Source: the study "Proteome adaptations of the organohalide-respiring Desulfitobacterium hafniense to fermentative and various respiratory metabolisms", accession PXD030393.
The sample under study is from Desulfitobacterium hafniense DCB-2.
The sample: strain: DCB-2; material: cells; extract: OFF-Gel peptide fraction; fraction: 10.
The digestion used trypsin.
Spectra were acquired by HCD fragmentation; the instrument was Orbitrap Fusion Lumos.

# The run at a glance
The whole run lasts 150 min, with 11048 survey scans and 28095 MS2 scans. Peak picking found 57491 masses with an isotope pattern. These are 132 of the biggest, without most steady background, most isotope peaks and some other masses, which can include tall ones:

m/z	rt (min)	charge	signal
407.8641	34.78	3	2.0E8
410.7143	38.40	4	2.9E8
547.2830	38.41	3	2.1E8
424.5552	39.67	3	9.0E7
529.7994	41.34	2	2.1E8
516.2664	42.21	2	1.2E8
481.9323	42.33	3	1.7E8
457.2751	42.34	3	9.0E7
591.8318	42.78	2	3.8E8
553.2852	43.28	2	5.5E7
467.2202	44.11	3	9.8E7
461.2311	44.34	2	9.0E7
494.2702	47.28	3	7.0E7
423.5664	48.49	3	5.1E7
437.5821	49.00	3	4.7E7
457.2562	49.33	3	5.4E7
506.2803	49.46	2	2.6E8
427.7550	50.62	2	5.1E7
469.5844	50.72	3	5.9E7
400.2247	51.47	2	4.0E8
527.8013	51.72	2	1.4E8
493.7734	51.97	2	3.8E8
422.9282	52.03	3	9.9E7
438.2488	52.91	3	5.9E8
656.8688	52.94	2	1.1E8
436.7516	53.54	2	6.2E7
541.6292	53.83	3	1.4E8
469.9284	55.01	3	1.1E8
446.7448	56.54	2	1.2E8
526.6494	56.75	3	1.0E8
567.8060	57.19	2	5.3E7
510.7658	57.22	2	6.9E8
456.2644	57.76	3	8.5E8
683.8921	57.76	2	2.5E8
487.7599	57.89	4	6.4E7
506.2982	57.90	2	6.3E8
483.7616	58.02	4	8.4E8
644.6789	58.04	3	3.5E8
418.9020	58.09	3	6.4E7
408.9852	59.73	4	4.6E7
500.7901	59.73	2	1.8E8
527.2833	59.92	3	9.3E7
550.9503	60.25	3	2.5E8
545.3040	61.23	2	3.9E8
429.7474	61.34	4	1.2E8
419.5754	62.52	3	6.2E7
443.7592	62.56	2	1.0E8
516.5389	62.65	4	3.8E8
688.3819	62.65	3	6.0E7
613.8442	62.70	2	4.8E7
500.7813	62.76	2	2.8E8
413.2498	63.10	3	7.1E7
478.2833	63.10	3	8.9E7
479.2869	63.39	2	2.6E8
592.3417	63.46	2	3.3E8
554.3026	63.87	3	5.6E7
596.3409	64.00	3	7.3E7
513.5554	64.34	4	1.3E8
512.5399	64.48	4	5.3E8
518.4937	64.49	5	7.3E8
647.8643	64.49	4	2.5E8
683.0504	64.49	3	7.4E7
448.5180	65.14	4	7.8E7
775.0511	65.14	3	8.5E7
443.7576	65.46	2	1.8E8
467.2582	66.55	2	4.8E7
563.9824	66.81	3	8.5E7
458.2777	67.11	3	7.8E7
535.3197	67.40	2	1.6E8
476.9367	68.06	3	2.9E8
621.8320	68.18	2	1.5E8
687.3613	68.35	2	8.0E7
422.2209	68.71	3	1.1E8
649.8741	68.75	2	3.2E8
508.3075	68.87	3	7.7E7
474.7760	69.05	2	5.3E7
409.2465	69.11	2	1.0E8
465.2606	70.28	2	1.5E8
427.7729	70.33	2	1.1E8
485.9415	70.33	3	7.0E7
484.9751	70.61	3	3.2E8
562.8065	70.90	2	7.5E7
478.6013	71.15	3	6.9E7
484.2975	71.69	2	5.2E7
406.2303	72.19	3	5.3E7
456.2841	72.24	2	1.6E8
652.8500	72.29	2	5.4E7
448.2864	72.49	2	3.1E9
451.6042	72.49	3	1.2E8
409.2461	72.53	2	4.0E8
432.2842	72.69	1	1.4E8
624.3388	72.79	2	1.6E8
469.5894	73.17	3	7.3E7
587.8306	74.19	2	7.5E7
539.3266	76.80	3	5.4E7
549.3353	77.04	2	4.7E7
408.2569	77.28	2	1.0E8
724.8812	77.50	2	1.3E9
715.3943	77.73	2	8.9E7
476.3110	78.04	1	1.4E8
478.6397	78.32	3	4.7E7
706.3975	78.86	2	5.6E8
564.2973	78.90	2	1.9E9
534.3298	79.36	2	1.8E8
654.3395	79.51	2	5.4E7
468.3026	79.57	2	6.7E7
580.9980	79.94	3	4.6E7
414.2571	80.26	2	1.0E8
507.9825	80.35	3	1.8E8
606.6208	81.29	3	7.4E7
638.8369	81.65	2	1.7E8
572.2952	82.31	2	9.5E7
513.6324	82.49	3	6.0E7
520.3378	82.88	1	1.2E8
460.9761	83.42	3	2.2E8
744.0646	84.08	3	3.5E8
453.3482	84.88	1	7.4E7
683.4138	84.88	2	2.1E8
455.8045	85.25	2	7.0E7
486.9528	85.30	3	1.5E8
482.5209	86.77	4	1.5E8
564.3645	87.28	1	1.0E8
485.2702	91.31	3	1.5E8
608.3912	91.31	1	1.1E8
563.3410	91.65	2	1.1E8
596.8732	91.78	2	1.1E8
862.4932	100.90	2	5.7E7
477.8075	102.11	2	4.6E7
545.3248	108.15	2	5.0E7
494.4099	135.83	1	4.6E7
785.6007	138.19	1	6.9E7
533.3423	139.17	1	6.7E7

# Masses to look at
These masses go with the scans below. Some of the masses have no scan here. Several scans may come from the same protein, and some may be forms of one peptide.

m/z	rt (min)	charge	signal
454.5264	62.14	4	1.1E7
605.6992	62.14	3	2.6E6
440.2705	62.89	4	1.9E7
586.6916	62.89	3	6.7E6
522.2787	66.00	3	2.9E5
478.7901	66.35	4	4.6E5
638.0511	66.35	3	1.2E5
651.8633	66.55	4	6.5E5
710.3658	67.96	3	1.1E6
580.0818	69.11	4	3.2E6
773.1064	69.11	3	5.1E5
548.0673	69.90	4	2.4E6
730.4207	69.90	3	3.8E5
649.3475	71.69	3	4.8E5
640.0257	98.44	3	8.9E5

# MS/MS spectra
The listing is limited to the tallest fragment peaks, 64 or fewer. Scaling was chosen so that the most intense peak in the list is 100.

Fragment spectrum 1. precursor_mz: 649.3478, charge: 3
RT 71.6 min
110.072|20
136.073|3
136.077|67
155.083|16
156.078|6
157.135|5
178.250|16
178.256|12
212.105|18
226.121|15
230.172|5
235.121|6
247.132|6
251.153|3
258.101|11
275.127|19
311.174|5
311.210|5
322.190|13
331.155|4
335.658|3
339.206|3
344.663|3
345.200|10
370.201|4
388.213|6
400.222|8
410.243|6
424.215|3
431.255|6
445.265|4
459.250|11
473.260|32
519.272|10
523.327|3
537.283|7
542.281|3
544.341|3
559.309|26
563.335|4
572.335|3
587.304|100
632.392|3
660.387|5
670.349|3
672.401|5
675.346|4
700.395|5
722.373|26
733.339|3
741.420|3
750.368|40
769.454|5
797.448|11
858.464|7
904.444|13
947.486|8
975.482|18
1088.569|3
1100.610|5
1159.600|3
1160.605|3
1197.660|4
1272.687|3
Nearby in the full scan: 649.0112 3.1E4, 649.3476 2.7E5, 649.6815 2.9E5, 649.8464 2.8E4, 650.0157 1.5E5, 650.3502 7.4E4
Fragment matches:
400.222 y4
537.283 y5
858.464 y8
345.200 b1
473.260 b2
587.304 b3
750.368 b4
904.444 b6
975.482 b7
1088.569 b8
1159.600 b9
1272.687 b10
733.339 b4-NH3
445.265 a2
559.309 a3
722.373 a4
947.486 a7
155.083 int PG
212.105 int PN
226.121 int PGA
235.121 int HP
247.132 int HH-CO
251.153 int IH
275.127 int HH
311.174 int PNV
322.190 int AIH
339.206 int PGAI
388.213 int IHH
410.243 int PGAIA
459.250 int AIHH
523.327 int PGAIAI
110.072 immonium H
136.077 immonium Y
230.172 cleaved tag
1160.605 b9 13C
Candidate peptides:
1. [TMT6plex]-DQNYPGAIAIHHPNVA | firm, 99%

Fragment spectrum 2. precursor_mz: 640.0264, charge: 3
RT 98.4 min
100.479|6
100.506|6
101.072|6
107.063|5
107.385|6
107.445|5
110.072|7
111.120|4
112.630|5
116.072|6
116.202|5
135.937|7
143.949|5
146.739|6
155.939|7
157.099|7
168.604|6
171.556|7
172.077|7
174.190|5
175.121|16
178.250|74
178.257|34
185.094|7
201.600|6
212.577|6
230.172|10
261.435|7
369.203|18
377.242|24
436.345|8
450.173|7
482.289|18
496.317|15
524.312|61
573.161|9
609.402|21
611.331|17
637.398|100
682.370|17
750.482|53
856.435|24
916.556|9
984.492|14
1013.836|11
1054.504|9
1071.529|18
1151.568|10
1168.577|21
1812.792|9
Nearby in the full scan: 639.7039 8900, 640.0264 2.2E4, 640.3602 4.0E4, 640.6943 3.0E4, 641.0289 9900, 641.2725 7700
Fragment matches:
175.121 y1
369.203 y3
482.289 y4
611.331 y5
682.370 y6
856.435 y8
984.492 y9
1071.529 y10
1168.577 y11
377.242 b1
524.312 b2
637.398 b3
750.482 b4
1054.504 y10-NH3
916.556 b6-H2O
496.317 a2
609.402 a3
157.099 int PS-CO
185.094 int PS
101.072 immonium Q
110.072 immonium H
230.172 cleaved tag
Candidate peptides:
1. [TMT6plex]-FFLIPSQSSAEIGHR | fair, 75%

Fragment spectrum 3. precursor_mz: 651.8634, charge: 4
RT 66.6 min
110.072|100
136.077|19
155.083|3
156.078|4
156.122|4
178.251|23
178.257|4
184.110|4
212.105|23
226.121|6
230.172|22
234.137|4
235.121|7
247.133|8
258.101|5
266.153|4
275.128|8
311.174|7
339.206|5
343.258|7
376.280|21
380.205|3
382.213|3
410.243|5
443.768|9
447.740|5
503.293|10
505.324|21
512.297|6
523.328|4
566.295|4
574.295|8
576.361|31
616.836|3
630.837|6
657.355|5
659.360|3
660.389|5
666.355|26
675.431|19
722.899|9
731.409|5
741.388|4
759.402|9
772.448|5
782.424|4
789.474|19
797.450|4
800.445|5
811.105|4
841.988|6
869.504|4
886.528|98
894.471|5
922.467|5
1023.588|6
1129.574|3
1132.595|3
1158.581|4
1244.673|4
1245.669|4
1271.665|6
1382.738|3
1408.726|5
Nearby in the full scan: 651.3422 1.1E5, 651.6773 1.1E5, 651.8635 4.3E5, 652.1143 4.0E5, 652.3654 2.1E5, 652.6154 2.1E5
Fragment matches: -
Candidate peptides: unknown

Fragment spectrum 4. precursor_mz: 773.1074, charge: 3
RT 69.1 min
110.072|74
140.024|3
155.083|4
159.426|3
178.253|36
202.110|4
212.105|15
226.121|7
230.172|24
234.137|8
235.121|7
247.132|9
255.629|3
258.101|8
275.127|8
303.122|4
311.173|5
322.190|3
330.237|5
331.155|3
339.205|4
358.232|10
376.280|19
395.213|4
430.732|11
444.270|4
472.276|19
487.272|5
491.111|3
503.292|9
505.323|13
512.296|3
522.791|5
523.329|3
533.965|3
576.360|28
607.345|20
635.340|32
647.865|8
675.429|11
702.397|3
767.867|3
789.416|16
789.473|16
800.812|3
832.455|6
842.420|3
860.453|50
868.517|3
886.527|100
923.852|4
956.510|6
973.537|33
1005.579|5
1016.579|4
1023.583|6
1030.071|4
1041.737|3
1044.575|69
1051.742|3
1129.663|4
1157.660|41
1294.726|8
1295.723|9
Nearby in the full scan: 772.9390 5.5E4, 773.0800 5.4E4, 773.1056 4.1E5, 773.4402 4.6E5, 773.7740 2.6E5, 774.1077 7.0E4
Fragment matches:
376.280 y1
505.323 y2
576.360 y3
675.429 y4
789.473 y5
886.527 y6
1023.583 y7
512.296 y7++
358.232 b1
472.276 b2
635.340 b3
789.416 b5
860.453 b6
973.537 b7
1044.575 b8
1157.660 b9
1294.726 b10
647.865 b10++
868.517 y6-H2O
1005.579 y7-H2O
503.292 y7-H2O++
956.510 b7-NH3
330.237 a1
607.345 a3
832.455 a6
1016.579 a8
1129.663 a9
155.083 int PG
212.105 int PN
226.121 int PGA
235.121 int HP
247.132 int HH-CO
275.127 int HH
311.173 int PNV
322.190 int AIH
339.205 int PGAI
523.329 int PGAIAI
110.072 immonium H
230.172 cleaved tag
1295.723 b10 13C
Candidate peptides:
1. [TMT6plex]-QNYPGAIAIHHPNVAEK[TMT6plex] | firm, 99%

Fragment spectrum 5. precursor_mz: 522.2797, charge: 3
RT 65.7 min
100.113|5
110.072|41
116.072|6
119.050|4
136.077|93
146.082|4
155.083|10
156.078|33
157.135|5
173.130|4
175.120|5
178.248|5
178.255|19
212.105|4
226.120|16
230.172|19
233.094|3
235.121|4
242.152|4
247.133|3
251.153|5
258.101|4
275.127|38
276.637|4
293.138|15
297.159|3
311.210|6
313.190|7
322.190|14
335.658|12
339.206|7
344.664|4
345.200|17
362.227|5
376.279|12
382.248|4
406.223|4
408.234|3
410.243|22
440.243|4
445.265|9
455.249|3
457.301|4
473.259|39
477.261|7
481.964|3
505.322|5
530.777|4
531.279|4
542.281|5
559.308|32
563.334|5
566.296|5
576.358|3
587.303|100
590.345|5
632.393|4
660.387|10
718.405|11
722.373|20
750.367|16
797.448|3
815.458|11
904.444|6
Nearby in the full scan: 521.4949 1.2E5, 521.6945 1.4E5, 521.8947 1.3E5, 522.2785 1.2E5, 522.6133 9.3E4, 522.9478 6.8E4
Compared with scan 1, this peptide measures about 381.20 Da lighter. The peaks in common include scan 1's b1, b2, b3, b4 and b6. Shifted by that mass: scan 1's y5 to 156.078 (y1 here), y8 to 477.261 (y4 here).
Fragment matches:
156.078 y1
293.138 y2
406.223 y3
477.261 y4
590.345 y5
718.405 y7
815.458 y8
408.234 y8++
345.200 b1
473.259 b2
587.303 b3
750.367 b4
904.444 b6
275.127 y2-H2O
455.249 b2-H2O
445.265 a2
559.308 a3
722.373 a4
155.083 int PG
226.120 int PGA
242.152 int GAI
251.153 int IH
313.190 int GAIA
322.190 int AIH
339.206 int PGAI
410.243 int PGAIA
110.072 immonium H
136.077 immonium Y
230.172 cleaved tag
Candidate peptides:
1. [TMT6plex]-DQNYPGAIAIHH | firm, 99%

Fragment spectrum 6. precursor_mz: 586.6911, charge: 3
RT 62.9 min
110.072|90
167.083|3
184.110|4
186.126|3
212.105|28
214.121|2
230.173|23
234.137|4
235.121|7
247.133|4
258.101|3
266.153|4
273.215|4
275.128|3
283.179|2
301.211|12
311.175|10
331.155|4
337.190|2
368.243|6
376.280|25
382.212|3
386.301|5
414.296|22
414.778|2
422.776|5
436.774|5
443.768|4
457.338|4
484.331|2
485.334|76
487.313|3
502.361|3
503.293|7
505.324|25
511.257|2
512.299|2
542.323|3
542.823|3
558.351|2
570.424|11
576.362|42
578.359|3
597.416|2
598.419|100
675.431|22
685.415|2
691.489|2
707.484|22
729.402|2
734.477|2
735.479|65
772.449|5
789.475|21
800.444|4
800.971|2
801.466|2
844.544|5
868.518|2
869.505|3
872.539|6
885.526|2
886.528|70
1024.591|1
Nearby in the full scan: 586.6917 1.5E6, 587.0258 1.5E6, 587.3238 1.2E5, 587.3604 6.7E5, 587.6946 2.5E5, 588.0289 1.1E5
Relative to scan 4, the neutral mass is about 559.25 Da lighter. Recurring here: scan 4's y1, y2, y3, y4, y5, y6 and y7++. Shifted by that mass: scan 4's b6 to 301.211 (b1 here), b7 to 414.296 (b2 here), b8 to 485.334 (b3 here), b9 to 598.419 (b4 here), b10 to 735.479 (b5 here).
Fragment matches:
376.280 y1
505.324 y2
576.362 y3
675.431 y4
789.475 y5
886.528 y6
443.768 y6++
512.299 y7++
301.211 b1
414.296 b2
485.334 b3
598.419 b4
735.479 b5
368.243 b5++
872.539 b6
436.774 b6++
542.323 b8++
487.313 y2-H2O
558.351 y3-H2O
772.449 y5-NH3
868.518 y6-H2O
869.505 y6-NH3
503.293 y7-H2O++
273.215 a1
386.301 a2
457.338 a3
570.424 a4
707.484 a5
844.544 a6
184.110 int PN-CO
186.126 int NV-CO
212.105 int PN
214.121 int NV
235.121 int HP
247.133 int HH-CO
275.128 int HH
311.175 int PNV
382.212 int PNVA
511.257 int PNVAE
110.072 immonium H
230.173 cleaved tag
542.823 b8++ 13C
Candidate peptides:
1. [TMT6plex]-AIAIHHPNVAEK[TMT6plex] | firm, 99%

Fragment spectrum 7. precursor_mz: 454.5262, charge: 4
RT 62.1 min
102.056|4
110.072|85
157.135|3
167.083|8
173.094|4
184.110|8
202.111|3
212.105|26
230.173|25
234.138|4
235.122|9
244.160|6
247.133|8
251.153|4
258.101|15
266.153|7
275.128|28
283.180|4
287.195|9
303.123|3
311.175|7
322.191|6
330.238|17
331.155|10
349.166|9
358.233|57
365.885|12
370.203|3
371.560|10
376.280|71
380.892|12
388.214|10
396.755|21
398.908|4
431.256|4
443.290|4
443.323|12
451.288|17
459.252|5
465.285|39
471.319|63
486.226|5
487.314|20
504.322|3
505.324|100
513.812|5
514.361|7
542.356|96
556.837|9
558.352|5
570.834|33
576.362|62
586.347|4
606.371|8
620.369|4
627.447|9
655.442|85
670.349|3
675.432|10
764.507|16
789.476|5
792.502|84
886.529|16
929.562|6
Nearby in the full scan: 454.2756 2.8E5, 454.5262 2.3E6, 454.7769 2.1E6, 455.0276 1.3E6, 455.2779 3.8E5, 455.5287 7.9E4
Against scan 6, this peptide measures about 57.02 Da heavier. The peaks in common include that scan's y1, y2, y3, y4, y5 and y6. Shifted by that mass: scan 6's b1 to 358.233 (b2 here), b2 to 471.319 (b3 here), b3 to 542.356 (b4 here), b4 to 655.442 (b5 here), b5 to 792.502 (b6 here).
Fragment matches:
376.280 y1
505.324 y2
576.362 y3
675.432 y4
789.476 y5
886.529 y6
287.195 b1
358.233 b2
471.319 b3
542.356 b4
655.442 b5
792.502 b6
396.755 b6++
929.562 b7
465.285 b7++
513.812 b8++
570.834 b9++
380.892 b9+++
620.369 b10++
487.314 y2-H2O
244.160 y2-H2O++
558.352 y3-H2O
330.238 a2
443.323 a3
514.361 a4
627.447 a5
764.507 a6
184.110 int PN-CO
212.105 int PN
235.122 int HP
247.133 int HH-CO
251.153 int IH
275.128 int HH
311.175 int PNV
322.191 int AIH
349.166 int HPN
388.214 int IHH
459.252 int AIHH
486.226 int HHPN
102.056 immonium E
110.072 immonium H
230.173 cleaved tag
Candidate peptides:
1. [TMT6plex]-GAIAIHHPNVAEK[TMT6plex] | firm, 99%

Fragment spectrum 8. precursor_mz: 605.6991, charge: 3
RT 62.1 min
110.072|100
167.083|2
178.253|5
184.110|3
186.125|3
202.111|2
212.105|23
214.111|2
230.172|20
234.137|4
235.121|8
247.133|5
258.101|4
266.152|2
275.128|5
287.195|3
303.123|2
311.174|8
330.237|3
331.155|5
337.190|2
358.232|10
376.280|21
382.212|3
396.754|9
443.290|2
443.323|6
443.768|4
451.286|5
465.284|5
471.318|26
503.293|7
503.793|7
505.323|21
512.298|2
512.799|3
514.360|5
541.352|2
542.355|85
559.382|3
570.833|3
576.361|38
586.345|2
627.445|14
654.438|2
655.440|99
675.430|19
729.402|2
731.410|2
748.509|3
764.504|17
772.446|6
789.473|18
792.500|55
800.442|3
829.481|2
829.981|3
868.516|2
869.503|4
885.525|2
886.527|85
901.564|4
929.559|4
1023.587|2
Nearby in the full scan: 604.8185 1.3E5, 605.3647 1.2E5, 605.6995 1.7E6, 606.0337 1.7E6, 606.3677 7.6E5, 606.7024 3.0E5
The same neutral mass as scan 7, at another charge and at about the same time. The peaks in common include scan 7's b7++, b9++, y1, y2, y3, y4, y5 and y6.
Fragment matches:
376.280 y1
505.323 y2
576.361 y3
675.430 y4
789.473 y5
886.527 y6
443.768 y6++
1023.587 y7
512.298 y7++
287.195 b1
358.232 b2
471.318 b3
542.355 b4
655.440 b5
792.500 b6
396.754 b6++
929.559 b7
465.284 b7++
570.833 b9++
772.446 y5-NH3
868.516 y6-H2O
869.503 y6-NH3
503.293 y7-H2O++
330.237 a2
443.323 a3
514.360 a4
627.445 a5
764.504 a6
901.564 a7
184.110 int PN-CO
212.105 int PN
235.121 int HP
247.133 int HH-CO
275.128 int HH
311.174 int PNV
382.212 int PNVA
110.072 immonium H
230.172 cleaved tag
503.793 y7-H2O++ 13C
512.799 y7++ 13C
Candidate peptides:
1. [TMT6plex]-GAIAIHHPNVAEK[TMT6plex] | firm, 99%

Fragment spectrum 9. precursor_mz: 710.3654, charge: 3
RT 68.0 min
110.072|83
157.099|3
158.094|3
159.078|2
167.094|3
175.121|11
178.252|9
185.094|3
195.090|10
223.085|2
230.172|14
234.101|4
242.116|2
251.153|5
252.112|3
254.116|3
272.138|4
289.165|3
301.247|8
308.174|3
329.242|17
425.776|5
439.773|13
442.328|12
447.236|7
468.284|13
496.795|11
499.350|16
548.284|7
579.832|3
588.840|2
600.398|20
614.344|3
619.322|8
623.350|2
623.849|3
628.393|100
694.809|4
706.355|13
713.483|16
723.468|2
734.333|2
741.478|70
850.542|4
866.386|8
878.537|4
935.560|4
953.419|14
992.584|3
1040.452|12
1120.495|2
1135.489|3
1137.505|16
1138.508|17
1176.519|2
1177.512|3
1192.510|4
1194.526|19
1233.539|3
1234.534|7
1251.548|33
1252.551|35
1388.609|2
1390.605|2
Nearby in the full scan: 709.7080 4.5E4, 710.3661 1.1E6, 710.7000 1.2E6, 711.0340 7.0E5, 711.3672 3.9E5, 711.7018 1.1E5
Fragment matches:
175.121 y1
289.165 y2
447.236 y4
548.284 y5
619.322 y6
706.355 y7
866.386 y8
953.419 y9
1040.452 y10
1137.505 y11
1194.526 y12
1251.548 y13
1388.609 y14
694.809 y14++
329.242 b1
442.328 b2
499.350 b3
628.393 b4
741.478 b5
878.537 b6
439.773 b6++
935.560 b7
468.284 b7++
992.584 b8
496.795 b8++
588.840 b10++
158.094 y1-NH3
272.138 y2-NH3
1176.519 y12-H2O
1177.512 y12-NH3
1233.539 y13-H2O
1234.534 y13-NH3
723.468 b5-H2O
579.832 b10-H2O++
623.350 b11-H2O++
301.247 a1
600.398 a4
713.483 a5
850.542 a6
157.099 int PS-CO
159.078 int SA
167.094 int HG-CO
185.094 int PS
195.090 int HG
242.116 int GPS
251.153 int LH
252.112 int HGG
308.174 int LHG
110.072 immonium H
230.172 cleaved tag
623.849 b11-H2O++ 13C
1138.508 y11 13C
1252.551 y13 13C
Candidate peptides:
1. [TMT6plex]-VLGQ[Deamidated]LHGGPSSC[Carbamidomethyl]SATGTNR | firm, 99%

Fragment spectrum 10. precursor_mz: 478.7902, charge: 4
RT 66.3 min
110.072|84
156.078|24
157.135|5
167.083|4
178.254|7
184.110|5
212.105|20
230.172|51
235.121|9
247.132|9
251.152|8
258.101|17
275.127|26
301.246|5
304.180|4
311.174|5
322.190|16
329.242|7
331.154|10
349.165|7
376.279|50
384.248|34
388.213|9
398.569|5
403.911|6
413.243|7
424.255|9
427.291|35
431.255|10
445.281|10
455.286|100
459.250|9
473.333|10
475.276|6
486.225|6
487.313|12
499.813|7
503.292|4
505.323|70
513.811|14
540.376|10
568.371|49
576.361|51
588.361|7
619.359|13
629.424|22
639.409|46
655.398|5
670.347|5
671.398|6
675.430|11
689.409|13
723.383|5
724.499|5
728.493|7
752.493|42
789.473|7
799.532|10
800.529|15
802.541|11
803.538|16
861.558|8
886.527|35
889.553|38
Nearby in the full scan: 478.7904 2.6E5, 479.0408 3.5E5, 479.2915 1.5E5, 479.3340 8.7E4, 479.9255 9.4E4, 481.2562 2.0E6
Relative to scan 7, this peptide measures about 97.06 Da heavier. Recurring here: scan 7's y1, y2, y3, y4, y5 and y6. Moved by the same mass: that scan's b1 to 384.248 (b2 here), b2 to 455.286 (b3 here), b3 to 568.371 (b4 here), b4 to 639.409 (b5 here), b5 to 752.493 (b6 here).
Fragment matches:
376.279 y1
505.323 y2
576.361 y3
675.430 y4
789.473 y5
886.527 y6
384.248 b2
455.286 b3
568.371 b4
639.409 b5
752.493 b6
889.553 b7
445.281 b7++
513.811 b8++
619.359 b10++
413.243 b10+++
487.313 y2-H2O
503.292 y7-H2O++
427.291 a3
540.376 a4
724.499 a6
861.558 a7
184.110 int PN-CO
212.105 int PN
235.121 int HP
247.132 int HH-CO
251.152 int IH
275.127 int HH
311.174 int PNV
322.190 int AIH
349.165 int HPN
388.213 int IHH
459.250 int AIHH
486.225 int HHPN
110.072 immonium H
230.172 cleaved tag
Candidate peptides:
1. [TMT6plex]-PGAIAIHHPNVAEK[TMT6plex] | firm, 99%

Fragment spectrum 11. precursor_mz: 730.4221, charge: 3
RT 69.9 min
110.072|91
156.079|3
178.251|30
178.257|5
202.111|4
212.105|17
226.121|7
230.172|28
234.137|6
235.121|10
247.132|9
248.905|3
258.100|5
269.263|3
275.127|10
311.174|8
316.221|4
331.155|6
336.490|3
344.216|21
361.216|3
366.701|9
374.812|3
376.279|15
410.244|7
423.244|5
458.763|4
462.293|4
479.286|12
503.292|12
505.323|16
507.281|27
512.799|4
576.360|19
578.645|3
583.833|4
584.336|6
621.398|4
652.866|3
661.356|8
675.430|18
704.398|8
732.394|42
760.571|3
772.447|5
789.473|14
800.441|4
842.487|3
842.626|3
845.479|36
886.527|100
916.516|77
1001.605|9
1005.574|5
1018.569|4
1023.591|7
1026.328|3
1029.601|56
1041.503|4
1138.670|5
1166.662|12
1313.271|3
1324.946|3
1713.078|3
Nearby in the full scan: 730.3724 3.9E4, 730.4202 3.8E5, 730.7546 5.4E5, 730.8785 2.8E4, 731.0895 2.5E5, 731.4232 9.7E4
Against scan 4, this peptide measures about 128.06 Da lighter. Recurring here: scan 4's y1, y2, y3, y4, y5, y6 and y7. Shifted by that mass: that scan's b2 to 344.216 (b1 here), b3 to 507.281 (b2 here), b5 to 661.356 (b4 here), b6 to 732.394 (b5 here), b7 to 845.479 (b6 here).
Fragment matches:
376.279 y1
505.323 y2
576.360 y3
675.430 y4
789.473 y5
886.527 y6
1023.591 y7
344.216 b1
507.281 b2
661.356 b4
732.394 b5
845.479 b6
916.516 b7
1029.601 b8
1166.662 b9
583.833 b9++
772.447 y5-NH3
1005.574 y7-H2O
503.292 y7-H2O++
316.221 a1
479.286 a2
704.398 a5
1001.605 a8
1138.670 a9
212.105 int PN
226.121 int PGA
235.121 int HP
247.132 int HH-CO
275.127 int HH
311.174 int PNV
410.244 int PGAIA
110.072 immonium H
230.172 cleaved tag
Candidate peptides:
1. [TMT6plex]-NYPGAIAIHHPNVAEK[TMT6plex] | firm, 99%

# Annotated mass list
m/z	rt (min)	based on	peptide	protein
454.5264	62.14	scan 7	[TMT6plex]-GAIAIHHPNVAEK[TMT6plex]	Protease 1 (P15636) of Achromobacter lyticus, a contaminant
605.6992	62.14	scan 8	[TMT6plex]-GAIAIHHPNVAEK[TMT6plex]	Protease 1 (P15636) of Achromobacter lyticus, a contaminant
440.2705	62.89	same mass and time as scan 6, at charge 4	[TMT6plex]-AIAIHHPNVAEK[TMT6plex]	Protease 1 (P15636) of Achromobacter lyticus, a contaminant
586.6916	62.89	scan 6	[TMT6plex]-AIAIHHPNVAEK[TMT6plex]	Protease 1 (P15636) of Achromobacter lyticus, a contaminant
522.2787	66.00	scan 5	[TMT6plex]-DQNYPGAIAIHH	Protease 1 (P15636) of Achromobacter lyticus, a contaminant
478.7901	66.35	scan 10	[TMT6plex]-PGAIAIHHPNVAEK[TMT6plex]	Protease 1 (P15636) of Achromobacter lyticus, a contaminant
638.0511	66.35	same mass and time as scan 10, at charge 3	[TMT6plex]-PGAIAIHHPNVAEK[TMT6plex]	Protease 1 (P15636) of Achromobacter lyticus, a contaminant
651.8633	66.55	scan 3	unassigned	-
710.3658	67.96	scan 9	[TMT6plex]-VLGQ[Deamidated]LHGGPSSC[Carbamidomethyl]SATGTNR	Protease 1 (P15636) of Achromobacter lyticus, a contaminant
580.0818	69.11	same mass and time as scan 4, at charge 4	[TMT6plex]-QNYPGAIAIHHPNVAEK[TMT6plex]	Protease 1 (P15636) of Achromobacter lyticus, a contaminant
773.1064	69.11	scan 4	[TMT6plex]-QNYPGAIAIHHPNVAEK[TMT6plex]	Protease 1 (P15636) of Achromobacter lyticus, a contaminant
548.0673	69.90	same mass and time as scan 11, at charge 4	[TMT6plex]-NYPGAIAIHHPNVAEK[TMT6plex]	Protease 1 (P15636) of Achromobacter lyticus, a contaminant
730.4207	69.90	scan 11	[TMT6plex]-NYPGAIAIHHPNVAEK[TMT6plex]	Protease 1 (P15636) of Achromobacter lyticus, a contaminant
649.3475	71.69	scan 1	[TMT6plex]-DQNYPGAIAIHHPNVA	Protease 1 (P15636) of Achromobacter lyticus, a contaminant
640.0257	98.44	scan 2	[TMT6plex]-FFLIPSQSSAEIGHR (uncertain)	-

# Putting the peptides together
- Scans 1, 4, 5, 6, 7, 8, 9, 10 and 11: 8 peptides of Protease 1 (P15636, Achromobacter lyticus), a common contaminant. These scans cover residues 343-360 and 410-428 of its 653 residues.